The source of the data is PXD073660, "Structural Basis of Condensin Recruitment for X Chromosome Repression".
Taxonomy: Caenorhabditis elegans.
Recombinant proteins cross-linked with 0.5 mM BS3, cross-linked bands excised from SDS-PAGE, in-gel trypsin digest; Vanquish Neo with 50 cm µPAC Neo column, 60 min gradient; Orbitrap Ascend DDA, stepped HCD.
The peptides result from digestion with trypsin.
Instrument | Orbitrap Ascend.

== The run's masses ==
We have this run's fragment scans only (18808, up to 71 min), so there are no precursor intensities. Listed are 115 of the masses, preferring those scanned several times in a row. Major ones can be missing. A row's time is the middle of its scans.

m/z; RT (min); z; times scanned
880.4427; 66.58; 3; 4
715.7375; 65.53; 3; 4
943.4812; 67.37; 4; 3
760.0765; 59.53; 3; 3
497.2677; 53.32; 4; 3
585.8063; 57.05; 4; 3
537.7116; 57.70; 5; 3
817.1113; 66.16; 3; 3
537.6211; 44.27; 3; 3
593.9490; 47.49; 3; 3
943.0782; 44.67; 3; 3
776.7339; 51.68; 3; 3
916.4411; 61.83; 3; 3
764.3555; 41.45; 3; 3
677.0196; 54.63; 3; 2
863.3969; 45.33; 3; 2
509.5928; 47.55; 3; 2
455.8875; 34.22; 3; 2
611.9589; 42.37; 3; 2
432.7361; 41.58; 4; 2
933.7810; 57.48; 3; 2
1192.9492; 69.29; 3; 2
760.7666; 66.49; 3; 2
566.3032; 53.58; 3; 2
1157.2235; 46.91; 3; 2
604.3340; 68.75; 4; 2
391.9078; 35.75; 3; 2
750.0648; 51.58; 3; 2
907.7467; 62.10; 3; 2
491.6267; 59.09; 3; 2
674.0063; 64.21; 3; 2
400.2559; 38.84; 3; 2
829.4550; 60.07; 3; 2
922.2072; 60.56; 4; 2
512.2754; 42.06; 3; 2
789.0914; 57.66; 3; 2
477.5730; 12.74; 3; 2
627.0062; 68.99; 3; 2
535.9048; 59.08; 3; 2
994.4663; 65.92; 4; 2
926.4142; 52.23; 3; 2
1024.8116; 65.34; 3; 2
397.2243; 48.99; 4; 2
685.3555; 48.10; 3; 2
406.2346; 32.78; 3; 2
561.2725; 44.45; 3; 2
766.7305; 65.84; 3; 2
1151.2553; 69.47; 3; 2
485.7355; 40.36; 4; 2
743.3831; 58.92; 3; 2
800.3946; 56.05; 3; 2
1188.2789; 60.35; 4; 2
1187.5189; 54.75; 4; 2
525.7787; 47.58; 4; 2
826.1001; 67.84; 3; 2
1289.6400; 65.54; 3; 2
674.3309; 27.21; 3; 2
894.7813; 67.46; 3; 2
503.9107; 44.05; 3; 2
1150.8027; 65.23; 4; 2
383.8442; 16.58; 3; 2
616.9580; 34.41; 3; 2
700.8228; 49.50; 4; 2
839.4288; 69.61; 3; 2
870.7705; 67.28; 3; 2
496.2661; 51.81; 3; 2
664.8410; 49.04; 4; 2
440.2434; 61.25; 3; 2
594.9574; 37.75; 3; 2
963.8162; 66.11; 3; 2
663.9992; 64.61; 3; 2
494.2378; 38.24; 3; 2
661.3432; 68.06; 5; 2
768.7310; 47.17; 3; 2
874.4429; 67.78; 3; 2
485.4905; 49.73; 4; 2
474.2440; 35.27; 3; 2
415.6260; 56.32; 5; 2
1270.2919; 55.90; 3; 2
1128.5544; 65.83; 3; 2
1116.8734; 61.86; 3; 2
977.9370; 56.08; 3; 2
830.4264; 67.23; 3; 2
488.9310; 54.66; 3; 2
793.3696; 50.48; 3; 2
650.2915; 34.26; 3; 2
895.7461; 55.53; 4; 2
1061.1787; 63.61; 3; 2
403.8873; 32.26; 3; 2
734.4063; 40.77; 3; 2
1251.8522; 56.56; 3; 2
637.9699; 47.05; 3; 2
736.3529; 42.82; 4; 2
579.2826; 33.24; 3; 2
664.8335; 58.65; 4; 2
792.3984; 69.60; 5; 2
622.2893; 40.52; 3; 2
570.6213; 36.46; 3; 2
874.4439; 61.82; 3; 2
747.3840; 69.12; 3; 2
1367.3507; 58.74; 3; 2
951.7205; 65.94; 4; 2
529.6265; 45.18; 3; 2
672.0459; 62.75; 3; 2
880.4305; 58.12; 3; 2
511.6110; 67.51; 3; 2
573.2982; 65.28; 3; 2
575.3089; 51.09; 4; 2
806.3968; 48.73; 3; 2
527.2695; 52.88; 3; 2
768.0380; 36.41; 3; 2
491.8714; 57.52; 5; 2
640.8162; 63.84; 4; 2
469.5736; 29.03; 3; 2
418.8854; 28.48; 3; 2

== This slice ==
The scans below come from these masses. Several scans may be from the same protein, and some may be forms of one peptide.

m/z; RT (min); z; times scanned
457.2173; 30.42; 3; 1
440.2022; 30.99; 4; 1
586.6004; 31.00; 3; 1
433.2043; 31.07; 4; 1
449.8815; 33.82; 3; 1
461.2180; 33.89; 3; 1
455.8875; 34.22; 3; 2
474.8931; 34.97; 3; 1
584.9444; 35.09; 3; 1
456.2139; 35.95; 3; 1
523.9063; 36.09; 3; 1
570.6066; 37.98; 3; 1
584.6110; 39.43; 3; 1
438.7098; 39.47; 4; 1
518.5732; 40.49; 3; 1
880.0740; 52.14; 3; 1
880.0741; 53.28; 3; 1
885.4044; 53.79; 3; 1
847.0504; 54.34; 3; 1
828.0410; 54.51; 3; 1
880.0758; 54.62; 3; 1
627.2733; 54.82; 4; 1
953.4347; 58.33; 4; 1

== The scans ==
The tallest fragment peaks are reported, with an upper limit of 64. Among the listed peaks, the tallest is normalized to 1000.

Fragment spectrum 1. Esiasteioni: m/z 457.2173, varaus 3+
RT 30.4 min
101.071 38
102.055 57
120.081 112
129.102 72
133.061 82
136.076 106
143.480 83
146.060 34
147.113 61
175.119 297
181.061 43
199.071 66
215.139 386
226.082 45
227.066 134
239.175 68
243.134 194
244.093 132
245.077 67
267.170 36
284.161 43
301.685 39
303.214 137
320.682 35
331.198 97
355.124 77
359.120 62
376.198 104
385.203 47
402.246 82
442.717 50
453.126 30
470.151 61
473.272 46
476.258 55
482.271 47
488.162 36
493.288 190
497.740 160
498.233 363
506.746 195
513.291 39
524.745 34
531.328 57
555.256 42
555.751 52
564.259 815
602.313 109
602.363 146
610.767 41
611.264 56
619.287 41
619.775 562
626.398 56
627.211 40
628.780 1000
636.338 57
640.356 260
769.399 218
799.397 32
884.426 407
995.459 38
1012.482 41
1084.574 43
Assignments: 175.119 (y1 +R), 303.214 (y2 +K), 493.288 (y3 +W[Trp->Kynurenin]), 640.356 (y4 +F), 320.682 (y4(2+)), 769.399 (y5 +E), 385.203 (y5(2+)), 884.426 (y6 +D), 442.717 (y6(2+)), 1012.482 (y7 +Q), 506.746 (y7(2+)), 564.259 (y8(2+) +D), 628.780 (y9(2+) +E), 243.134 (b2 +IE), 476.258 (y3-17), 376.198 (y5-18(2+)), 995.459 (y7-17), 497.740 (y7-18(2+)), 498.233 (y7-17(2+)), 555.256 (y8-18(2+)), 555.751 (y8-17(2+)), 619.775 (y9-18(2+)), 215.139 (a2), 227.066 (internal ED-18), 244.093 (internal DQ), 245.077 (internal ED), 359.120 (internal DQD), 488.162 (internal EDQD), 101.071 (immonium Q), 102.055 (immonium E), 120.081 (immonium F)
Rank 1: IEDQDEFW[Trp->Kynurenin]KR [0.90]
Source protein: Condensin complex subunit dpy-26 (dpy-26, G5EGE9)

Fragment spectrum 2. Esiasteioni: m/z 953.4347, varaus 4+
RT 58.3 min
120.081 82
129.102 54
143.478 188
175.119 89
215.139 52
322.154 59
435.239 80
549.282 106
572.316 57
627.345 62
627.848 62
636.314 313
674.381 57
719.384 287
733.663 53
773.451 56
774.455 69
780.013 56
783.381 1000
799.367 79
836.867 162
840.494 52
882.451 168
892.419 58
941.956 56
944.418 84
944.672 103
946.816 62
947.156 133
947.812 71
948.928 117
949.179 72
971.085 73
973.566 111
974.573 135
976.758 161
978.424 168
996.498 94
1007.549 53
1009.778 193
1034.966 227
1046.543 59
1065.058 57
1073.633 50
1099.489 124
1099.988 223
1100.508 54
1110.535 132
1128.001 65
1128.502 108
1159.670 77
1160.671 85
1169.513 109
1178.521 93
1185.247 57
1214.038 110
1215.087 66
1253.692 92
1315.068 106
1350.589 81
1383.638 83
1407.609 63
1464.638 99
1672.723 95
Assignments: none made
Rank 1: not identified

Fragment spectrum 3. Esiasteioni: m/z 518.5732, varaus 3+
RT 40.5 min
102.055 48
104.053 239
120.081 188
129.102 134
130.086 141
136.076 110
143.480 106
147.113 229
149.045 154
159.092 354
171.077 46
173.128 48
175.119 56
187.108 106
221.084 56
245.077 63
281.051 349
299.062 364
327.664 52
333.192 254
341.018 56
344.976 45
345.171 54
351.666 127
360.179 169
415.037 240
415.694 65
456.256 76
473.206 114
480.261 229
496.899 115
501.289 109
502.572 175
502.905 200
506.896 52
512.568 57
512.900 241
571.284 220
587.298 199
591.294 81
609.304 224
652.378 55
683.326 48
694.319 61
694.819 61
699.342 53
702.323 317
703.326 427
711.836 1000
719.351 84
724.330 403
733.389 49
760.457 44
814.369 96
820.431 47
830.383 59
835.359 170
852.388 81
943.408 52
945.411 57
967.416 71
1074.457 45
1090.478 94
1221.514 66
Assignments: 147.113 (y1 +K), 333.192 (y2 +W), 480.261 (y3 +F), 609.304 (y4 +E), 724.330 (y5 +D), 852.388 (y6 +Q), 967.416 (y7 +D), 683.326 (y10(2+) +RIE), 711.836 (y11(2+) +G), 345.171 (b3 +MGR), 587.298 (b5 +IE), 702.323 (b6 +D), 351.666 (b6(2+)), 830.383 (b7 +Q), 415.694 (b7(2+)), 945.411 (b8 +D), 473.206 (b8(2+)), 1074.457 (b9 +E), 1221.514 (b10 +F), 129.102 (y1-18), 130.086 (y1-17), 591.294 (y4-18), 835.359 (y6-17), 703.326 (y11-17(2+)), 512.568 (p-18(3+)), 512.900 (p-17(3+)), 245.077 (internal ED), 456.256 (internal GRIE), 102.055 (immonium E), 104.053 (immonium M), 120.081 (immonium F), 159.092 (immonium W)
Rank 1: MGRIEDQDEFWK [0.99]
Source protein: Condensin complex subunit dpy-26 (dpy-26, G5EGE9)

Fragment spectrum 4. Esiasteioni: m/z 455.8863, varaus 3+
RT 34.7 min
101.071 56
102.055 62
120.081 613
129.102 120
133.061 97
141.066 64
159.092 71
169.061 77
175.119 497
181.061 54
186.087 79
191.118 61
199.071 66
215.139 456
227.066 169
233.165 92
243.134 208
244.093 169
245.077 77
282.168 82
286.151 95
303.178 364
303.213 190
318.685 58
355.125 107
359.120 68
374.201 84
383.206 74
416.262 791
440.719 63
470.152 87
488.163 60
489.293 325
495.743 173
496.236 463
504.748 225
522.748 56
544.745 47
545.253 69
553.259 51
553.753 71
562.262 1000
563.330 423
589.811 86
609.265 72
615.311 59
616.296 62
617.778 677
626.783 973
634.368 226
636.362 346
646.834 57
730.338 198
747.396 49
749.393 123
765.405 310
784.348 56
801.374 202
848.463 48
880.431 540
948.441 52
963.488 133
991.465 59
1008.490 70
Compared with scan 1, this peptide measures about 3.99 Da lighter. Shared peaks include scan 1's b2, y1 and y2. Shifted by that mass, divided by the ion's charge: scan 1's y3 to 489.293, y4 to 636.362, y4(2+) to 318.685, y5 to 765.405, y5(2+) to 383.206.
Assignments: 175.119 (y1 +R), 303.213 (y2 +K), 489.293 (y3 +W), 636.362 (y4 +F), 318.685 (y4(2+)), 765.405 (y5 +E), 383.206 (y5(2+)), 880.431 (y6 +D), 440.719 (y6(2+)), 1008.490 (y7 +Q), 504.748 (y7(2+)), 562.262 (y8(2+) +D), 626.783 (y9(2+) +E), 243.134 (b2 +IE), 747.396 (y5-18), 374.201 (y5-18(2+)), 991.465 (y7-17), 495.743 (y7-18(2+)), 496.236 (y7-17(2+)), 553.259 (y8-18(2+)), 553.753 (y8-17(2+)), 617.778 (y9-18(2+)), 215.139 (a2), 227.066 (internal ED-18), 244.093 (internal DQ), 245.077 (internal ED), 359.120 (internal DQD), 488.163 (internal EDQD), 101.071 (immonium Q), 102.055 (immonium E), 120.081 (immonium F), 159.092 (immonium W)
Rank 1: IEDQDEFWKR [0.99]
Source protein: Condensin complex subunit dpy-26 (dpy-26, G5EGE9)
Probably co-isolated: ANSKDVDAFLQR, charge 3, m/z 455.24; its peaks: 186.087 (b2), 303.178 (y2), 416.262 (y3), 563.330 (y4), 615.311 (b6), 634.368 (y5), 730.338 (b7), 749.393 (y6), 801.374 (b8), 848.463 (y7), 948.441 (b9), 963.488 (y8)

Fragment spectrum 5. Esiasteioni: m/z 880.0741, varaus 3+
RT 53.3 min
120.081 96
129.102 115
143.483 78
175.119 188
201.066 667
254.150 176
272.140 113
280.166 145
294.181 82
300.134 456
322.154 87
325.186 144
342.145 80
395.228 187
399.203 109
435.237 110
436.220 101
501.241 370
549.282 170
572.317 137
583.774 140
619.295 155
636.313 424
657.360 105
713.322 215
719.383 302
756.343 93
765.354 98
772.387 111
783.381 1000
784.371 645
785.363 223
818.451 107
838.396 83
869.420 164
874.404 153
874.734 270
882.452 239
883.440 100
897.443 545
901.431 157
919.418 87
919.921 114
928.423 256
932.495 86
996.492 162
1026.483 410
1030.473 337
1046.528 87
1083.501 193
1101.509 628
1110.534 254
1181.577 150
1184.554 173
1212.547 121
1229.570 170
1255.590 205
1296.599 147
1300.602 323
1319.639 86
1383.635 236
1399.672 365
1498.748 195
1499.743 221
Assignments: 175.119 (y1 +R), 322.154 (y2 +M[Oxidation]), 435.237 (y3 +L), 549.282 (y4 +N), 636.313 (y5 +S), 783.381 (y6 +F), 882.452 (y7 +V), 996.492 (y8 +N), 1110.534 (y9 +N), 1181.577 (y10 +A), 1296.599 (y11 +D), 1383.635 (y12 +S), 501.241 (b4), 713.322 (b6 +PD), 897.443 (b8 +AI), 1026.483 (b9 +E), 1083.501 (b10 +G), 1184.554 (b11 +T), 1255.590 (b12 +A), 928.423 (b18(2+)), 572.317 (y5-64), 719.383 (y6-64), 818.451 (y7-64), 932.495 (y8-64), 1319.639 (y12-64), 583.774 (b11-18(2+)), 919.418 (b18-18(2+)), 874.404 (p-17(3+)), 120.081 (immonium F), 874.734 (p-17(3+) 13C), 919.921 (b18-18(2+) 13C)
Rank 1: RTQDPDAIEGTASDANNVFSNLM[Oxidation]R [0.99]
Source protein: Condensin complex subunit dpy-26 (dpy-26, G5EGE9)

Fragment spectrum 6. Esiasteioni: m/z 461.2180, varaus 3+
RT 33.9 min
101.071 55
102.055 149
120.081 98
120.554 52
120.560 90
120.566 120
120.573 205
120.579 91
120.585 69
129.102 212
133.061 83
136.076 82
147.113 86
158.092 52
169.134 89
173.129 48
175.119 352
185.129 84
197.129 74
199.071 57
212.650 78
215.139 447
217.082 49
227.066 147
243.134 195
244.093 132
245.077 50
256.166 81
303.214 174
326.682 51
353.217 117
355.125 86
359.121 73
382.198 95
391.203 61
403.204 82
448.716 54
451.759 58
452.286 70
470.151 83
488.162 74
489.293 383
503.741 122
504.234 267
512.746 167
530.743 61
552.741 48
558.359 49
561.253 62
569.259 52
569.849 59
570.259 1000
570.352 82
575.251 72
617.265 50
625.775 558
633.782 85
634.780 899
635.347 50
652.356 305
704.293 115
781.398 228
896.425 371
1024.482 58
Assignments: 175.119 (y1 +R), 303.214 (y2 +K), 652.356 (y4 +FW[Oxidation]), 326.682 (y4(2+)), 781.398 (y5 +E), 391.203 (y5(2+)), 896.425 (y6 +D), 448.716 (y6(2+)), 1024.482 (y7 +Q), 512.746 (y7(2+)), 570.259 (y8(2+) +D), 634.780 (y9(2+) +E), 243.134 (b2 +IE), 158.092 (y1-17), 382.198 (y5-18(2+)), 503.741 (y7-18(2+)), 504.234 (y7-17(2+)), 561.253 (y8-18(2+)), 625.775 (y9-18(2+)), 215.139 (a2), 217.082 (internal ED-28), 227.066 (internal ED-18), 244.093 (internal DQ), 245.077 (internal ED), 359.121 (internal DQD), 488.162 (internal EDQD), 101.071 (immonium Q), 102.055 (immonium E), 120.081 (immonium F)
Rank 1: IEDQDEFW[Oxidation]KR [0.30]
Source protein: Condensin complex subunit dpy-26 (dpy-26, G5EGE9), if the peptide is right

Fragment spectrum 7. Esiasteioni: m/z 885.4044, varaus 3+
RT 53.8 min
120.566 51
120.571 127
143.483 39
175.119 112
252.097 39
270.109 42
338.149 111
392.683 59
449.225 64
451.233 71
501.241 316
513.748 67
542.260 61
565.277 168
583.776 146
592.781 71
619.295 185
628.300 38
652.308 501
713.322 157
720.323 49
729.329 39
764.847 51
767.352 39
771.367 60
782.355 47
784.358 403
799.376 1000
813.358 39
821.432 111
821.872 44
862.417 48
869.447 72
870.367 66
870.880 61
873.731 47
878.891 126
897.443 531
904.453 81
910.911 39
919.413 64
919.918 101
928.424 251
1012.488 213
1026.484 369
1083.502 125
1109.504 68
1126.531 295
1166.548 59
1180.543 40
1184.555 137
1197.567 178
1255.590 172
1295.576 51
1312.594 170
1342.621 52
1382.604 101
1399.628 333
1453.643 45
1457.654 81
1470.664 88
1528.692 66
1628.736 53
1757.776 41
Against scan 5, this peptide measures about 15.99 Da heavier. Recurring here: scan 5's b6, b8, b9, b10, b11, b12, b18(2+) and y1. Shifted by that mass: scan 5's y2 to 338.149, y3 to 451.233, y4 to 565.277, y5 to 652.308, y6 to 799.376.
Assignments: 175.119 (y1 +R), 338.149 (y2 +M[Dioxidation]), 451.233 (y3 +L), 565.277 (y4 +N), 652.308 (y5 +S), 799.376 (y6 +F), 1012.488 (y8 +NV), 1126.531 (y9 +N), 1197.567 (y10 +A), 1312.594 (y11 +D), 1399.628 (y12 +S), 1470.664 (y13 +A), 1628.736 (y15 +GT), 1757.776 (y16 +E), 501.241 (b4), 713.322 (b6 +PD), 784.358 (b7 +A), 392.683 (b7(2+)), 897.443 (b8 +I), 449.225 (b8(2+)), 1026.484 (b9 +E), 513.748 (b9(2+)), 1083.502 (b10 +G), 542.260 (b10(2+)), 1184.555 (b11 +T), 592.781 (b11(2+)), 1255.590 (b12 +A), 628.300 (b12(2+)), 1342.621 (b13 +S), 1457.654 (b14 +D), 729.329 (b14(2+)), 1528.692 (b15 +A), 764.847 (b15(2+)), 821.872 (b16(2+) +N), 878.891 (b17(2+) +N), 928.424 (b18(2+) +V), 782.355 (y6-17), 1109.504 (y9-17), 1180.543 (y10-17), 1295.576 (y11-17), 1382.604 (y12-17), 1453.643 (y13-17), 870.880 (y16-17(2+)), 1166.548 (b11-18), 583.776 (b11-18(2+)), 619.295 (b12-18(2+)), 720.323 (b14-18(2+)), 813.358 (b16-17(2+)), 919.413 (b18-18(2+)), 919.918 (b18-17(2+)), 869.447 (a8)
Rank 1: RTQDPDAIEGTASDANNVFSNLM[Dioxidation]R [0.90]
Source protein: Condensin complex subunit dpy-26 (dpy-26, G5EGE9)

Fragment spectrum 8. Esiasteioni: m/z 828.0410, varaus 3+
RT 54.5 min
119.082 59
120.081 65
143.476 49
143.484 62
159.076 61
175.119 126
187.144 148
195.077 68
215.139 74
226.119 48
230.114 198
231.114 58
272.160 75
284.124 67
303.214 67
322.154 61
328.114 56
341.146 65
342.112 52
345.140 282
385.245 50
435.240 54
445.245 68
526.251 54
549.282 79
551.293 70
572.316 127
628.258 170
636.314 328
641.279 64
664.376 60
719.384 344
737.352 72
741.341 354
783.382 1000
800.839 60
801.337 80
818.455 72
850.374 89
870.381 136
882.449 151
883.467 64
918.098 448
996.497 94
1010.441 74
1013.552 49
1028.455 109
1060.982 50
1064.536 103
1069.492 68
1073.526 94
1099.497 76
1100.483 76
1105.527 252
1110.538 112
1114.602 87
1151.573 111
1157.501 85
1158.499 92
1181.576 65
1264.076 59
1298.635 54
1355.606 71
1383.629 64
Against scan 5, this peptide measures about 156.10 Da lighter. Recurring here: scan 5's y4, y5, y6, y7, y8, y9, y10 and y12. Moved by the same mass: that scan's b4 to 345.140 (b3 here), b8 to 741.341 (b7 here), b9 to 870.381 (b8 here), b11 to 1028.455 (b10 here), b12 to 1099.497 (b11 here).
Assignments: 175.119 (y1 +R), 322.154 (y2 +M[Oxidation]), 435.240 (y3 +L), 549.282 (y4 +N), 636.314 (y5 +S), 783.382 (y6 +F), 882.449 (y7 +V), 996.497 (y8 +N), 1110.538 (y9 +N), 1181.576 (y10 +A), 1383.629 (y12 +SD), 1069.492 (y20(2+)), 230.114 (b2 +TQ), 345.140 (b3 +D), 628.258 (b6 +PDA), 741.341 (b7 +I), 870.381 (b8 +E), 1028.455 (b10 +GT), 1099.497 (b11 +A), 572.316 (y5-64), 719.384 (y6-64), 818.455 (y7-64), 1060.982 (y20-17(2+)), 328.114 (b3-17), 1010.441 (b10-18), 159.076 (internal GT), 284.124 (internal PDA), 341.146 (internal QDP), 526.251 (internal PDAIE), 120.081 (immonium F)
Rank 1: TQDPDAIEGTASDANNVFSNLM[Oxidation]R [0.99]
Source protein: Condensin complex subunit dpy-26 (dpy-26, G5EGE9)

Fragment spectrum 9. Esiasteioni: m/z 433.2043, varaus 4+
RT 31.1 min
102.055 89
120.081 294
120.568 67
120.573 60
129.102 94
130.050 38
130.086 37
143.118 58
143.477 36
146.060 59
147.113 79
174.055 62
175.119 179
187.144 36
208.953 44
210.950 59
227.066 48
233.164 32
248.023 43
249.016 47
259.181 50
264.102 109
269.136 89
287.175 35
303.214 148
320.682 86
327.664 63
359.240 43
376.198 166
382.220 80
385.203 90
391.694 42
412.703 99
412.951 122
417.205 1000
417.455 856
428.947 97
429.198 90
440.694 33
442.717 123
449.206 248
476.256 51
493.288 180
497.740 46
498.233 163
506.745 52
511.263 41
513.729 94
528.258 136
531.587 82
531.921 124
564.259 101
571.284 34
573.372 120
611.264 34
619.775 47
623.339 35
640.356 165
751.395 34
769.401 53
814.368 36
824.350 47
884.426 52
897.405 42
Against scan 1, this peptide measures about 360.16 Da heavier. Shared peaks include that scan's y4, y4(2+), y5, y5(2+), y6, y6(2+), y7(2+) and y8(2+).
Assignments: 175.119 (y1 +R), 303.214 (y2 +K), 493.288 (y3 +W[Trp->Kynurenin]), 640.356 (y4 +F), 320.682 (y4(2+)), 769.401 (y5 +E), 385.203 (y5(2+)), 884.426 (y6 +D), 442.717 (y6(2+)), 506.745 (y7(2+) +Q), 564.259 (y8(2+) +D), 528.258 (y12(3+)), 751.395 (y5-18), 376.198 (y5-18(2+)), 497.740 (y7-18(2+)), 498.233 (y7-17(2+)), 619.775 (y9-18(2+)), 897.405 (b8-64), 417.205 (p-64(4+)), 428.947 (p-17(4+)), 102.055 (immonium E), 120.081 (immonium F), 417.455 (p-64(4+) 13C), 429.198 (p-17(4+) 13C)
Rank 1: M[Oxidation]GRIEDQDEFW[Trp->Kynurenin]KR [0.90]
Source protein: Condensin complex subunit dpy-26 (dpy-26, G5EGE9)

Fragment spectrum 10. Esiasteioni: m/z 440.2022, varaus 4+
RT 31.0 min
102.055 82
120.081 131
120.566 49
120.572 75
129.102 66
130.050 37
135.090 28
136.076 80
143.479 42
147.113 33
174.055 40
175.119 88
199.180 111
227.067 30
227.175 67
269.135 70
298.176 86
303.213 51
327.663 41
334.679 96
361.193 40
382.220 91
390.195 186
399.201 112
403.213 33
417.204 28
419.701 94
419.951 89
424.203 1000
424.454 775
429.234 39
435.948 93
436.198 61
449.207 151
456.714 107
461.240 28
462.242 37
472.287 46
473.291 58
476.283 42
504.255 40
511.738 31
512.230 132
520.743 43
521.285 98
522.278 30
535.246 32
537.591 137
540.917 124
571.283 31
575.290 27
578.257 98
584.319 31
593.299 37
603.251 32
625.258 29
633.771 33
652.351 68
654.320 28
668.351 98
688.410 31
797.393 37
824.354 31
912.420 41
Relative to scan 9, this peptide measures about 27.99 Da heavier. The peaks in common include that scan's y1 and y2. Moved by the same mass, divided by the ion's charge: scan 9's y3 to 521.285, y4 to 668.351, y4(2+) to 334.679, y5 to 797.393, y5(2+) to 399.201.
Assignments: 175.119 (y1 +R), 303.213 (y2 +K), 521.285 (y3 +W[Dioxidation]), 668.351 (y4 +F), 334.679 (y4(2+)), 797.393 (y5 +E), 399.201 (y5(2+)), 912.420 (y6 +D), 456.714 (y6(2+)), 520.743 (y7(2+) +Q), 578.257 (y8(2+) +D), 537.591 (y12(3+)), 504.255 (y3-17), 390.195 (y5-18(2+)), 511.738 (y7-18(2+)), 512.230 (y7-17(2+)), 633.771 (y9-18(2+)), 654.320 (b6-64), 424.203 (p-64(4+)), 435.948 (p-17(4+)), 102.055 (immonium E), 120.081 (immonium F), 424.454 (p-64(4+) 13C), 436.198 (p-17(4+) 13C)
Rank 1: M[Oxidation]GRIEDQDEFW[Dioxidation]KR [0.90]
Source protein: Condensin complex subunit dpy-26 (dpy-26, G5EGE9)

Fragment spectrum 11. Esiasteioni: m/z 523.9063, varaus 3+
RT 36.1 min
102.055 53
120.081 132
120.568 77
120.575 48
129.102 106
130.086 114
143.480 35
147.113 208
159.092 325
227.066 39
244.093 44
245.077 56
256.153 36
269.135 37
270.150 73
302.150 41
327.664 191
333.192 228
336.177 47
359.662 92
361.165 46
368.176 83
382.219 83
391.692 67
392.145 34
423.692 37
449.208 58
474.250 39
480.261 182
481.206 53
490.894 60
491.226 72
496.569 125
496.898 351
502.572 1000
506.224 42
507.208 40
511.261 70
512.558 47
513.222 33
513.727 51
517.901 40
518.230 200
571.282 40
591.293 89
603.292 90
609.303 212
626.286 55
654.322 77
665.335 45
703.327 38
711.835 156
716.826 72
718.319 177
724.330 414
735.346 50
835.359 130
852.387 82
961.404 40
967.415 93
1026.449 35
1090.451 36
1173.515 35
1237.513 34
Relative to scan 3, this peptide measures about 16.00 Da heavier. Shared peaks include that scan's y1, y2, y3, y4, y5, y6, y7 and y11(2+). Shifted by that mass, divided by the ion's charge: scan 3's b3 to 361.165, b5 to 603.292, b6 to 718.319, b6(2+) to 359.662, b7(2+) to 423.692.
Assignments: 147.113 (y1 +K), 333.192 (y2 +W), 480.261 (y3 +F), 609.303 (y4 +E), 724.330 (y5 +D), 852.387 (y6 +Q), 967.415 (y7 +D), 711.835 (y11(2+)), 361.165 (b3 +M[Oxidation]GR), 474.250 (b4 +I), 603.292 (b5 +E), 302.150 (b5(2+)), 718.319 (b6 +D), 359.662 (b6(2+)), 423.692 (b7(2+) +Q), 961.404 (b8 +D), 481.206 (b8(2+)), 1090.451 (b9 +E), 1237.513 (b10 +F), 129.102 (y1-18), 130.086 (y1-17), 591.293 (y4-18), 835.359 (y6-17), 703.327 (y11-17(2+)), 654.322 (b6-64), 1026.449 (b9-64), 1173.515 (b10-64), 502.572 (p-64(3+)), 517.901 (p-18(3+)), 518.230 (p-17(3+)), 227.066 (internal ED-18), 244.093 (internal DQ), 245.077 (internal ED), 392.145 (internal DEF), 102.055 (immonium E), 120.081 (immonium F), 159.092 (immonium W)
Rank 1: M[Oxidation]GRIEDQDEFWK [0.99]
Source protein: Condensin complex subunit dpy-26 (dpy-26, G5EGE9)

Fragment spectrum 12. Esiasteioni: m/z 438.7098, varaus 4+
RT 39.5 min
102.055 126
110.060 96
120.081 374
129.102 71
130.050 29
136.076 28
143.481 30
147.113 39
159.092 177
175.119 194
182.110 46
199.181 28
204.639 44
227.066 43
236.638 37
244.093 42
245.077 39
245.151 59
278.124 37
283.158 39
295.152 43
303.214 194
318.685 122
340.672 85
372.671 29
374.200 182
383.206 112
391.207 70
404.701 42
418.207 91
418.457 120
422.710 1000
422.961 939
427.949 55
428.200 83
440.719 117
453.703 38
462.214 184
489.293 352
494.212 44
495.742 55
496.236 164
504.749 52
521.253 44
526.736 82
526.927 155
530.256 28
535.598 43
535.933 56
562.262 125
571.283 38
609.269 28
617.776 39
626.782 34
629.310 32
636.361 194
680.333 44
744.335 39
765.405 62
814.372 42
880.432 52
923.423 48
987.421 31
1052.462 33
Relative to scan 4, the neutral mass is about 386.17 Da heavier. Recurring here: scan 4's y4(2+), y5, y5(2+), y6, y6(2+), y7(2+), y8(2+) and y9(2+). Moved by the same mass: that scan's b2 to 629.310 (b5 here).
Assignments: 175.119 (y1 +R), 303.214 (y2 +K), 489.293 (y3 +W), 245.151 (y3(2+)), 636.361 (y4 +F), 318.685 (y4(2+)), 765.405 (y5 +E), 383.206 (y5(2+)), 880.432 (y6 +D), 440.719 (y6(2+)), 504.749 (y7(2+) +Q), 562.262 (y8(2+) +D), 626.782 (y9(2+) +E), 526.927 (y12(3+) +GRI), 629.310 (b5), 744.335 (b6 +D), 372.671 (b6(2+)), 987.421 (b8 +QD), 494.212 (b8(2+)), 236.638 (y3-17(2+)), 374.200 (y5-18(2+)), 495.742 (y7-18(2+)), 496.236 (y7-17(2+)), 617.776 (y9-18(2+)), 680.333 (b6-64), 923.423 (b8-64), 1052.462 (b9-64), 422.710 (p-64(4+)), 227.066 (internal ED-18), 244.093 (internal DQ), 245.077 (internal ED), 102.055 (immonium E), 120.081 (immonium F), 159.092 (immonium W), 422.961 (p-64(4+) 13C)
Rank 1: [Delta:H(2)C(2)]-M[Oxidation]GRIEDQDEFWKR [0.80]
Source protein: Condensin complex subunit dpy-26 (dpy-26, G5EGE9), if the peptide is right

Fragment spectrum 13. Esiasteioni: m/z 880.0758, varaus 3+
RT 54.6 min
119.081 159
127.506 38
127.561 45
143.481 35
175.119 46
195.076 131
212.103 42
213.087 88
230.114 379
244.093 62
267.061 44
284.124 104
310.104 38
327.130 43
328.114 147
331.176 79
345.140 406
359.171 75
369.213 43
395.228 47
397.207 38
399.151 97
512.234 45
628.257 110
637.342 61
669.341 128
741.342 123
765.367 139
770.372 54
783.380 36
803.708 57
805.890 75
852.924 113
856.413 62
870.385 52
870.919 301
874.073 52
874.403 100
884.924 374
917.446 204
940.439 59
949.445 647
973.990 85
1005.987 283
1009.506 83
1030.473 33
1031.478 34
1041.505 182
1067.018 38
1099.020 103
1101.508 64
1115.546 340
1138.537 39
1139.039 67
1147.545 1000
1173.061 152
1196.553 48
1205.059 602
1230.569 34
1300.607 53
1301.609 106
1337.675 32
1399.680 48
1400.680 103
Compared with scan 8, this peptide measures about 156.10 Da heavier. Recurring here: scan 8's b2, b3, b6, b7, b8 and y1. Moved by the same mass, divided by the ion's charge: that scan's y10 to 1337.675 (y11 here), y20(2+) to 1147.545 (y21(2+) here).
Assignments: 175.119 (y1 +R), 1337.675 (y11), 669.341 (y11(2+)), 770.372 (y13(2+) +SD), 805.890 (y14(2+) +A), 856.413 (y15(2+) +T), 884.924 (y16(2+) +G), 949.445 (y17(2+) +E), 1005.987 (y18(2+) +I), 1041.505 (y19(2+) +A), 1099.020 (y20(2+) +D), 1147.545 (y21(2+) +P), 765.367 (y21(3+)), 1205.059 (y22(2+) +D), 803.708 (y22(3+)), 230.114 (b2 +TQ), 345.140 (b3 +D), 628.257 (b6 +PDA), 741.342 (b7 +I), 870.385 (b8 +E), 637.342 (y11-64(2+)), 852.924 (y16-64(2+)), 917.446 (y17-64(2+)), 940.439 (y17-18(2+)), 973.990 (y18-64(2+)), 1009.506 (y19-64(2+)), 1067.018 (y20-64(2+)), 1115.546 (y21-64(2+)), 1138.537 (y21-18(2+)), 1139.039 (y21-17(2+)), 1173.061 (y22-64(2+)), 1196.553 (y22-17(2+)), 212.103 (b2-18), 213.087 (b2-17), 327.130 (b3-18), 328.114 (b3-17), 874.073 (p-18(3+)), 874.403 (p-17(3+)), 244.093 (internal QD), 284.124 (internal PDA), 397.207 (internal PDAI), 399.151 (internal DPDA)
Rank 1: TQDPDAIEGTASDANNVFSNLM[Oxidation]RR [0.99]
Source protein: Condensin complex subunit dpy-26 (dpy-26, G5EGE9)

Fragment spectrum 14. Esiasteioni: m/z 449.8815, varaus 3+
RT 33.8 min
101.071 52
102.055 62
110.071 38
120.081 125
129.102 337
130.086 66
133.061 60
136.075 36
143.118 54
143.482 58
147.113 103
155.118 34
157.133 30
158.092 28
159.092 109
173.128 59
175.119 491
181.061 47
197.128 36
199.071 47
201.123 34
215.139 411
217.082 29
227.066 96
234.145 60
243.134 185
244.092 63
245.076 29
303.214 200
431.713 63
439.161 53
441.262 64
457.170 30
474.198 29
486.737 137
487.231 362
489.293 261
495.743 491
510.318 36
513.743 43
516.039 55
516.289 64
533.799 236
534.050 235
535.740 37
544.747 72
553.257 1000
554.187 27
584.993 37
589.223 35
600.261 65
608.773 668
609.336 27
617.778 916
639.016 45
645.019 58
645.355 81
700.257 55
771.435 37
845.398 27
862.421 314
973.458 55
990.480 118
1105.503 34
Relative to scan 4, the neutral mass is about 18.01 Da lighter. Shared peaks include that scan's b2, y1, y2 and y3. Moved by the same mass, divided by the ion's charge: that scan's y6 to 862.421, y6(2+) to 431.713, y7 to 990.480, y7(2+) to 495.743, y8(2+) to 553.257.
Assignments: 175.119 (y1 +R), 303.214 (y2 +K), 489.293 (y3 +W), 862.421 (y6 +D[Dehydrated]EF), 431.713 (y6(2+)), 990.480 (y7 +Q), 495.743 (y7(2+)), 1105.503 (y8 +D), 553.257 (y8(2+)), 617.778 (y9(2+) +E), 243.134 (b2 +IE), 158.092 (y1-17), 845.398 (y6-17), 973.458 (y7-17), 486.737 (y7-18(2+)), 487.231 (y7-17(2+)), 544.747 (y8-17(2+)), 608.773 (y9-18(2+)), 215.139 (a2), 199.071 (internal D[Dehydrated]E-28), 217.082 (internal ED-28), 227.066 (internal D[Dehydrated]E), 244.092 (internal DQ), 245.076 (internal ED), 101.071 (immonium Q), 102.055 (immonium E), 120.081 (immonium F), 159.092 (immonium W)
Rank 1: IEDQD[Dehydrated]EFWKR [0.55]; or IEDQDE[Dehydrated]FWKR [0.35]
The peaks do not settle the modification site.
Source protein: Condensin complex subunit dpy-26 (dpy-26, G5EGE9)

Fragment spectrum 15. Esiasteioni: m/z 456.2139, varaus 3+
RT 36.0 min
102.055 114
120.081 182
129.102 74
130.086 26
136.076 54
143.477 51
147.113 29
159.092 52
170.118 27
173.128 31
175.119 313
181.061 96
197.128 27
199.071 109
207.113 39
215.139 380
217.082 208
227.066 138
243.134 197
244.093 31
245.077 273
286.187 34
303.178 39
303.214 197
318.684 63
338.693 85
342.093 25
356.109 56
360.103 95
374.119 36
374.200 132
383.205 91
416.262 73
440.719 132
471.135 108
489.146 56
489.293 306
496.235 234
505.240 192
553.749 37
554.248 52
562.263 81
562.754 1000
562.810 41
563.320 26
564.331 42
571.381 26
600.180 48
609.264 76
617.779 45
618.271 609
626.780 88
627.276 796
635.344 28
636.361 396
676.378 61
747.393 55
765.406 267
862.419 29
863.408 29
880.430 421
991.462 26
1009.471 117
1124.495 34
Compared with scan 4, this peptide measures about 0.98 Da heavier. The peaks in common include that scan's y2, y3, y4, y4(2+), y5, y5(2+), y6 and y6(2+). Shifted by that mass, divided by the ion's charge: scan 4's y7 to 1009.471, y7(2+) to 505.240, y8(2+) to 562.754, y9(2+) to 627.276.
Assignments: 175.119 (y1 +R), 303.214 (y2 +K), 489.293 (y3 +W), 636.361 (y4 +F), 318.684 (y4(2+)), 765.406 (y5 +E), 383.205 (y5(2+)), 880.430 (y6 +D), 440.719 (y6(2+)), 1009.471 (y7 +Q[Deamidated]), 505.240 (y7(2+)), 1124.495 (y8 +D), 562.754 (y8(2+)), 627.276 (y9(2+) +E), 243.134 (b2 +IE), 286.187 (y2-17), 747.393 (y5-18), 374.200 (y5-18(2+)), 862.419 (y6-18), 863.408 (y6-17), 991.462 (y7-18), 496.235 (y7-18(2+)), 553.749 (y8-18(2+)), 618.271 (y9-18(2+)), 215.139 (a2), 217.082 (internal ED-28), 227.066 (internal ED-18), 245.077 (internal ED), 356.109 (internal EDQ[Deamidated]-18), 360.103 (internal DQ[Deamidated]D), 374.119 (internal EDQ[Deamidated]), 489.146 (internal EDQ[Deamidated]D), 102.055 (immonium E), 120.081 (immonium F), 159.092 (immonium W)
Rank 1: IEDQ[Deamidated]DEFWKR [0.99]
Source protein: Condensin complex subunit dpy-26 (dpy-26, G5EGE9)

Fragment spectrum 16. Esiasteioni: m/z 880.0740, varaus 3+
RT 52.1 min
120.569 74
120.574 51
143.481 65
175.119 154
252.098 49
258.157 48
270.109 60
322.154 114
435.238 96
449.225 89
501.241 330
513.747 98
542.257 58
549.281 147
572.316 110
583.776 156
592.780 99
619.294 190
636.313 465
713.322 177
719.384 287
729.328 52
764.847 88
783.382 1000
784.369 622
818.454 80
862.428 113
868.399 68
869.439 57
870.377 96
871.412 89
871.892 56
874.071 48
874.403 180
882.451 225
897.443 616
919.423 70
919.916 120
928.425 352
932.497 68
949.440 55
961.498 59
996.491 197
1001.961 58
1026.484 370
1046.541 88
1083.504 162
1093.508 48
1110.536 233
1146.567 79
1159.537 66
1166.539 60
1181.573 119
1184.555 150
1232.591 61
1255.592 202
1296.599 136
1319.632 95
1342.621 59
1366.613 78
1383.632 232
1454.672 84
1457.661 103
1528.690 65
Same precursor as scan 5. Recurring here: scan 5's y5, y6, y7, y8, y9, y10, y11 and y12.
Assignments: 175.119 (y1 +R), 322.154 (y2 +M[Oxidation]), 435.238 (y3 +L), 549.281 (y4 +N), 636.313 (y5 +S), 783.382 (y6 +F), 882.451 (y7 +V), 996.491 (y8 +N), 1110.536 (y9 +N), 1181.573 (y10 +A), 1296.599 (y11 +D), 1383.632 (y12 +S), 1454.672 (y13 +A), 258.157 (b2 +RT), 501.241 (b4 +QD), 713.322 (b6 +PD), 897.443 (b8 +AI), 449.225 (b8(2+)), 1026.484 (b9 +E), 513.747 (b9(2+)), 1083.504 (b10 +G), 542.257 (b10(2+)), 1184.555 (b11 +T), 592.780 (b11(2+)), 1255.592 (b12 +A), 1342.621 (b13 +S), 1457.661 (b14 +D), 729.328 (b14(2+)), 1528.690 (b15 +A), 764.847 (b15(2+)), 928.425 (b18(2+) +NNV), 1001.961 (b19(2+) +F), 572.316 (y5-64), 719.384 (y6-64), 818.454 (y7-64), 932.497 (y8-64), 1046.541 (y9-64), 1093.508 (y9-17), 1319.632 (y12-64), 1366.613 (y12-17), 1166.539 (b11-18), 583.776 (b11-18(2+)), 870.377 (b17-17(2+)), 919.423 (b18-18(2+)), 919.916 (b18-17(2+)), 874.071 (p-18(3+)), 874.403 (p-17(3+))
Rank 1: RTQDPDAIEGTASDANNVFSNLM[Oxidation]R [0.99]
Source protein: Condensin complex subunit dpy-26 (dpy-26, G5EGE9)

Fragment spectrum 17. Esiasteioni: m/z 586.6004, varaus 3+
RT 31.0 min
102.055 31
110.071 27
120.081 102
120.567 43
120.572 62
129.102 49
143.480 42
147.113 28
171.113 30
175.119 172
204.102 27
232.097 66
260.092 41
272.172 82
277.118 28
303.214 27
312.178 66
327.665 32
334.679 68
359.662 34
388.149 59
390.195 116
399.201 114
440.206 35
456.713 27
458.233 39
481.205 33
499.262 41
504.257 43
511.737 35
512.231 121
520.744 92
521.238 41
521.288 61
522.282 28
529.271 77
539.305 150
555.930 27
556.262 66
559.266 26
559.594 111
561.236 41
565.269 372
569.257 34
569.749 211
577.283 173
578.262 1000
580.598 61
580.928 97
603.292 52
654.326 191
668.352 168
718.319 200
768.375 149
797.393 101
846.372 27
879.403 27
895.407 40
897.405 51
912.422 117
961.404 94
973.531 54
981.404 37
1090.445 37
Same neutral mass as scan 10, in a different charge state and at about the same time. The peaks in common include that scan's y4, y4(2+), y5, y5(2+), y6, y6(2+), y7(2+) and y8(2+).
Assignments: 175.119 (y1 +R), 303.214 (y2 +K), 521.288 (y3 +W[Dioxidation]), 668.352 (y4 +F), 334.679 (y4(2+)), 797.393 (y5 +E), 399.201 (y5(2+)), 912.422 (y6 +D), 456.713 (y6(2+)), 520.744 (y7(2+) +Q), 578.262 (y8(2+) +D), 603.292 (b5), 718.319 (b6 +D), 359.662 (b6(2+)), 846.372 (b7 +Q), 961.404 (b8 +D), 481.205 (b8(2+)), 1090.445 (b9 +E), 504.257 (y3-17), 390.195 (y5-18(2+)), 511.737 (y7-18(2+)), 512.231 (y7-17(2+)), 569.257 (y8-18(2+)), 569.749 (y8-17(2+)), 897.405 (b8-64), 565.269 (p-64(3+)), 580.598 (p-18(3+)), 580.928 (p-17(3+)), 879.403 (p(2+)), 277.118 (internal EF), 102.055 (immonium E), 120.081 (immonium F)
Rank 1: M[Oxidation]GRIEDQDEFW[Dioxidation]KR [0.90]
Source protein: Condensin complex subunit dpy-26 (dpy-26, G5EGE9)

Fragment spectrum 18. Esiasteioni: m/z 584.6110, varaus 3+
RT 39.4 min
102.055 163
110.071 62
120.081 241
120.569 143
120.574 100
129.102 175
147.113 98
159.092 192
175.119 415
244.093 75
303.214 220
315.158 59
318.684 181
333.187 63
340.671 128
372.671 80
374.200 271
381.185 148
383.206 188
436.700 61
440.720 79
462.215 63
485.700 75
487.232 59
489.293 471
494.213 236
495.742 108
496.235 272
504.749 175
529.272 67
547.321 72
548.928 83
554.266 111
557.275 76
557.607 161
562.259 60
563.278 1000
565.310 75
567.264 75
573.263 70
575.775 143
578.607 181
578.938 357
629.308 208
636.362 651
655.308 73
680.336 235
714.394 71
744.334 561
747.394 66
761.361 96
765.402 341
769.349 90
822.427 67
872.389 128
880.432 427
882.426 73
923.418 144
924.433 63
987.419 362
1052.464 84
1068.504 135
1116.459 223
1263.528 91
Assignments: 175.119 (y1 +R), 303.214 (y2 +K), 489.293 (y3 +W), 636.362 (y4 +F), 318.684 (y4(2+)), 765.402 (y5 +E), 383.206 (y5(2+)), 880.432 (y6 +D), 440.720 (y6(2+)), 504.749 (y7(2+) +Q), 562.259 (y8(2+) +D), 629.308 (b5), 315.158 (b5(2+)), 744.334 (b6 +D), 372.671 (b6(2+)), 872.389 (b7 +Q), 436.700 (b7(2+)), 987.419 (b8 +D), 494.213 (b8(2+)), 1116.459 (b9 +E), 1263.528 (b10 +F), 747.394 (y5-18), 374.200 (y5-18(2+)), 495.742 (y7-18(2+)), 496.235 (y7-17(2+)), 565.310 (b5-64), 680.336 (b6-64), 923.418 (b8-64), 485.700 (b8-17(2+)), 1052.464 (b9-64), 563.278 (p-64(3+)), 578.607 (p-18(3+)), 578.938 (p-17(3+)), 244.093 (internal DQ), 102.055 (immonium E), 120.081 (immonium F), 159.092 (immonium W)
Rank 1: [Delta:H(2)C(2)]-M[Oxidation]GRIEDQDEFWKR [0.30]
Source protein: Condensin complex subunit dpy-26 (dpy-26, G5EGE9), if the peptide is right

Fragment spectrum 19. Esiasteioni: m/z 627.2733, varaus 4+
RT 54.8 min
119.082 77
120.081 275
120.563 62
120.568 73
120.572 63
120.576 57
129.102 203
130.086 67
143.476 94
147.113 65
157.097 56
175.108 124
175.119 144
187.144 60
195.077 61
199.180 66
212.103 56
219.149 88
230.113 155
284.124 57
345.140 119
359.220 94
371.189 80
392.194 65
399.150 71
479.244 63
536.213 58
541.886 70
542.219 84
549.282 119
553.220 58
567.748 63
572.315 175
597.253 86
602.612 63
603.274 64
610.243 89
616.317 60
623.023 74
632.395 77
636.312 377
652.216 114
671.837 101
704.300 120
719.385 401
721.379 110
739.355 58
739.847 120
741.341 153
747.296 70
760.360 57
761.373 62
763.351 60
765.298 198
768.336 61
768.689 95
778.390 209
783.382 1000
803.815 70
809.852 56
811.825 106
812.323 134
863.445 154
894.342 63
Assignments: 175.119 (y1 +R), 549.282 (y4 +NLM[Oxidation]), 636.312 (y5 +S), 783.382 (y6 +F), 392.194 (y6(2+)), 230.113 (b2 +TQ), 345.140 (b3 +D), 652.216 (b6 +PD[Cation:Al]A), 765.298 (b7 +I), 894.342 (b8 +E), 572.315 (y5-64), 719.385 (y6-64), 212.103 (b2-18), 120.081 (immonium F)
Rank 1: TQDPDAIEGTASDANNVFSNLM[Oxidation]R with an aluminium ion in place of three protons (+23.958 Da) (unlocalised) [0.40]
Source protein: Condensin complex subunit dpy-26 (dpy-26, G5EGE9), if the peptide is right

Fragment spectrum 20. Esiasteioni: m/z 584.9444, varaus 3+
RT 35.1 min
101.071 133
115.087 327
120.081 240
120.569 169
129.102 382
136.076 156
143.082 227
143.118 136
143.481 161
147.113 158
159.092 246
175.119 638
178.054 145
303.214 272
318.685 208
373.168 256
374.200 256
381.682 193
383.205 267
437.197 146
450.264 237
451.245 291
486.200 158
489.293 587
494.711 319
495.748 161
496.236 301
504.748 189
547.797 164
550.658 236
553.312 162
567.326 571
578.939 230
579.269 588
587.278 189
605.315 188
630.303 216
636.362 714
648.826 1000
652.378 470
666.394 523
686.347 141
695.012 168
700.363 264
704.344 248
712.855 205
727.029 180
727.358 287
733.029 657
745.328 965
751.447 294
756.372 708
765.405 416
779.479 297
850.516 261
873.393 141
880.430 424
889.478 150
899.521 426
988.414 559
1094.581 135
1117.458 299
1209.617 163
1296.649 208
Assignments: none made
Rank 1: unknown

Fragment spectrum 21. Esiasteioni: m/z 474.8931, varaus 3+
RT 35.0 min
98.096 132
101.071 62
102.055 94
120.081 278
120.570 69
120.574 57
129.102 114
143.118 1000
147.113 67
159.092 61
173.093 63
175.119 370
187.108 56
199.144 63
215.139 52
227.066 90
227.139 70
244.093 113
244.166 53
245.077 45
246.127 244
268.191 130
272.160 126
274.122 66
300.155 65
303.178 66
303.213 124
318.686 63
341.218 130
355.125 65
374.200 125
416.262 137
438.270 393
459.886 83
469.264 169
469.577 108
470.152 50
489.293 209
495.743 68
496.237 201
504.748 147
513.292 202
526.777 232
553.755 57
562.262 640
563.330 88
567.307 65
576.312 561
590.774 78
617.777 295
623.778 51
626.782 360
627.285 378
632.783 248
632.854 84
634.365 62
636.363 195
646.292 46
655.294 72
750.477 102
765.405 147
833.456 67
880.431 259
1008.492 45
Relative to scan 4, this peptide measures about 57.02 Da heavier. Recurring here: that scan's y4, y4(2+), y5, y6, y7, y7(2+), y8(2+) and y9(2+). Moved by the same mass: scan 4's b2 to 300.155.
Assignments: 175.119 (y1 +R), 303.213 (y2 +K), 489.293 (y3 +W), 636.363 (y4 +F), 318.686 (y4(2+)), 765.405 (y5 +E), 880.431 (y6 +D), 1008.492 (y7 +Q), 504.748 (y7(2+)), 562.262 (y8(2+) +D), 626.782 (y9(2+) +E), 300.155 (b2 +[Carbamidomethyl]-IE), 374.200 (y5-18(2+)), 495.743 (y7-18(2+)), 496.237 (y7-17(2+)), 617.777 (y9-18(2+)), 143.118 (a1), 272.160 (a2), 227.066 (internal ED-18), 244.093 (internal DQ), 245.077 (internal ED), 101.071 (immonium Q), 102.055 (immonium E), 120.081 (immonium F), 159.092 (immonium W), 627.285 (y9(2+) 13C)
Rank 1: [Carbamidomethyl]-IEDQDEFWKR [0.55]; or IE[Carbamidomethyl]DQDEFWKR [0.20]
The peaks do not settle the modification site.
Source protein: Condensin complex subunit dpy-26 (dpy-26, G5EGE9), if the peptide is right

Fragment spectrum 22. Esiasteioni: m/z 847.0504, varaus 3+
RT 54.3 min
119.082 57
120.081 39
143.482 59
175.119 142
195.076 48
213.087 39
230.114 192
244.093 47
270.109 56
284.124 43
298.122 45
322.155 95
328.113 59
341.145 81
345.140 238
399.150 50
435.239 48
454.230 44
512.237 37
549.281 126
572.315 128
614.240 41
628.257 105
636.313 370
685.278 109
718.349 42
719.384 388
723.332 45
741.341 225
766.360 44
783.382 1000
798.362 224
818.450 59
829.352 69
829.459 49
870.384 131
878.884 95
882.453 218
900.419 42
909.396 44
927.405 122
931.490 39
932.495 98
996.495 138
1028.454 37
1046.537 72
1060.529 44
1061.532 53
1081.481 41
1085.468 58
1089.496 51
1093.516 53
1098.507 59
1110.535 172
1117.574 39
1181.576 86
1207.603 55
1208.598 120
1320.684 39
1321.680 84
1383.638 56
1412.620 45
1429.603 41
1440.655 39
Compared with scan 8, the neutral mass is about 57.03 Da heavier. The peaks in common include that scan's y3, y4, y5, y6, y7, y8, y9 and y10. Moved by the same mass: scan 8's y12 to 1440.655.
Assignments: 175.119 (y1 +R), 322.155 (y2 +M[Oxidation]), 435.239 (y3 +L), 549.281 (y4 +N), 636.313 (y5 +S), 783.382 (y6 +F), 882.453 (y7 +V), 996.495 (y8 +N), 1110.535 (y9 +N), 1181.576 (y10 +A), 1440.655 (y12 +SD[Carbamidomethyl]), 230.114 (b2 +TQ), 345.140 (b3 +D), 628.257 (b6 +PDA), 741.341 (b7 +I), 870.384 (b8 +E), 927.405 (b9 +G), 1028.454 (b10 +T), 1429.603 (b14), 572.315 (y5-64), 719.384 (y6-64), 766.360 (y6-17), 818.450 (y7-64), 932.495 (y8-64), 1046.537 (y9-64), 1093.516 (y9-17), 1117.574 (y10-64), 798.362 (y14-17(2+)), 1089.496 (y20-17(2+)), 213.087 (b2-17), 328.113 (b3-17), 723.332 (b7-18), 909.396 (b9-18), 1081.481 (b11-18), 244.093 (internal QD), 284.124 (internal PDA), 341.145 (internal QDP), 399.150 (internal DPDA), 120.081 (immonium F)
Rank 1: TQDPDAIEGTASD[Carbamidomethyl]ANNVFSNLM[Oxidation]R [0.70]
Source protein: Condensin complex subunit dpy-26 (dpy-26, G5EGE9), if the peptide is right

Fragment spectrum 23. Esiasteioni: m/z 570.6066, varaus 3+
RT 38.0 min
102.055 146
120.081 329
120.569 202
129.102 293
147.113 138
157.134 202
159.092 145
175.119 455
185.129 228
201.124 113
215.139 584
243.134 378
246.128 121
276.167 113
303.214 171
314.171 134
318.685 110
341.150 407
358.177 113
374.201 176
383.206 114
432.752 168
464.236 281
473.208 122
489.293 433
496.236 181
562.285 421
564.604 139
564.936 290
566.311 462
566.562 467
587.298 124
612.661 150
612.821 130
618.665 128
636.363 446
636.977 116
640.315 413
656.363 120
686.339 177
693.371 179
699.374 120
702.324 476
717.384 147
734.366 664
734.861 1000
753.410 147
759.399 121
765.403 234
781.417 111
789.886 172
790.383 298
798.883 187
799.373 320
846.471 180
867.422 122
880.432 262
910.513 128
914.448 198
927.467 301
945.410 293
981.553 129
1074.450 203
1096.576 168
Compared with scan 3, this peptide measures about 156.10 Da heavier. Shared peaks include that scan's b5, b6, b8, b8(2+) and b9. Shifted by that mass: scan 3's y1 to 303.214 (y2 here), y2 to 489.293 (y3 here), y3 to 636.363 (y4 here), y4 to 765.403 (y5 here), y5 to 880.432 (y6 here).
Assignments: 175.119 (y1 +R), 303.214 (y2 +K), 489.293 (y3 +W), 636.363 (y4 +F), 318.685 (y4(2+)), 765.403 (y5 +E), 383.206 (y5(2+)), 880.432 (y6 +D), 789.886 (y12(2+)), 587.298 (b5), 702.324 (b6 +D), 945.410 (b8 +QD), 473.208 (b8(2+)), 1074.450 (b9 +E), 374.201 (y5-18(2+)), 496.236 (y7-17(2+)), 564.604 (p-18(3+)), 564.936 (p-17(3+)), 102.055 (immonium E), 120.081 (immonium F), 159.092 (immonium W), 790.383 (y12(2+) 13C)
Rank 1: MGRIEDQDEFWKR [0.99]
Source protein: Condensin complex subunit dpy-26 (dpy-26, G5EGE9)

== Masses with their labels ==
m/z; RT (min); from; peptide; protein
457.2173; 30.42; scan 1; IEDQDEFW[Trp->Kynurenin]KR; dpy-26
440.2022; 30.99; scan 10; M[Oxidation]GRIEDQDEFW[Dioxidation]KR; dpy-26
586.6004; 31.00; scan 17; M[Oxidation]GRIEDQDEFW[Dioxidation]KR; dpy-26
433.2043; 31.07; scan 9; M[Oxidation]GRIEDQDEFW[Trp->Kynurenin]KR; dpy-26
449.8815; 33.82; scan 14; IEDQD[Dehydrated]EFWKR (site uncertain); dpy-26
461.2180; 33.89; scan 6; IEDQDEFW[Oxidation]KR (only a guess); dpy-26, if the peptide is right
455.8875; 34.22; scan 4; IEDQDEFWKR; dpy-26
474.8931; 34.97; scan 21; [Carbamidomethyl]-IEDQDEFWKR (uncertain); dpy-26, if the peptide is right
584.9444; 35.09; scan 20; unassigned; -
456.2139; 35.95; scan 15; IEDQ[Deamidated]DEFWKR; dpy-26
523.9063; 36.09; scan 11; M[Oxidation]GRIEDQDEFWK; dpy-26
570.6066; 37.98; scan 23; MGRIEDQDEFWKR; dpy-26
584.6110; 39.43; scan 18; [Delta:H(2)C(2)]-M[Oxidation]GRIEDQDEFWKR (only a guess); dpy-26, if the peptide is right
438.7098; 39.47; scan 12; [Delta:H(2)C(2)]-M[Oxidation]GRIEDQDEFWKR (uncertain); dpy-26, if the peptide is right
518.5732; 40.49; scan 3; MGRIEDQDEFWK; dpy-26
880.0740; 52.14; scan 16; RTQDPDAIEGTASDANNVFSNLM[Oxidation]R; dpy-26
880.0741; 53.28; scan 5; RTQDPDAIEGTASDANNVFSNLM[Oxidation]R; dpy-26
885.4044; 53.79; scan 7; RTQDPDAIEGTASDANNVFSNLM[Dioxidation]R; dpy-26
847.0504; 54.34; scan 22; TQDPDAIEGTASD[Carbamidomethyl]ANNVFSNLM[Oxidation]R (uncertain); dpy-26, if the peptide is right
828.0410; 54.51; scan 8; TQDPDAIEGTASDANNVFSNLM[Oxidation]R; dpy-26
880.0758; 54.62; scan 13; TQDPDAIEGTASDANNVFSNLM[Oxidation]RR; dpy-26
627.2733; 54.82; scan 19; TQDPDAIEGTASDANNVFSNLM[Oxidation]R, carrying an aluminium ion in place of three protons (+23.958 Da) at an undetermined site (only a guess); dpy-26, if the peptide is right
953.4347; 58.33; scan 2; unassigned; -

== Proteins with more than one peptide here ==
- Scans 1, 3, 4, 5, 7, 8, 9, 10, 11, 13, 14, 15, 16, 17 and 23: 6 peptides of Condensin complex subunit dpy-26 (dpy-26, G5EGE9). These scans cover residues 1195-1231 of its 1263 residues. Scans 6, 12, 18, 19, 21 and 22 may belong here too.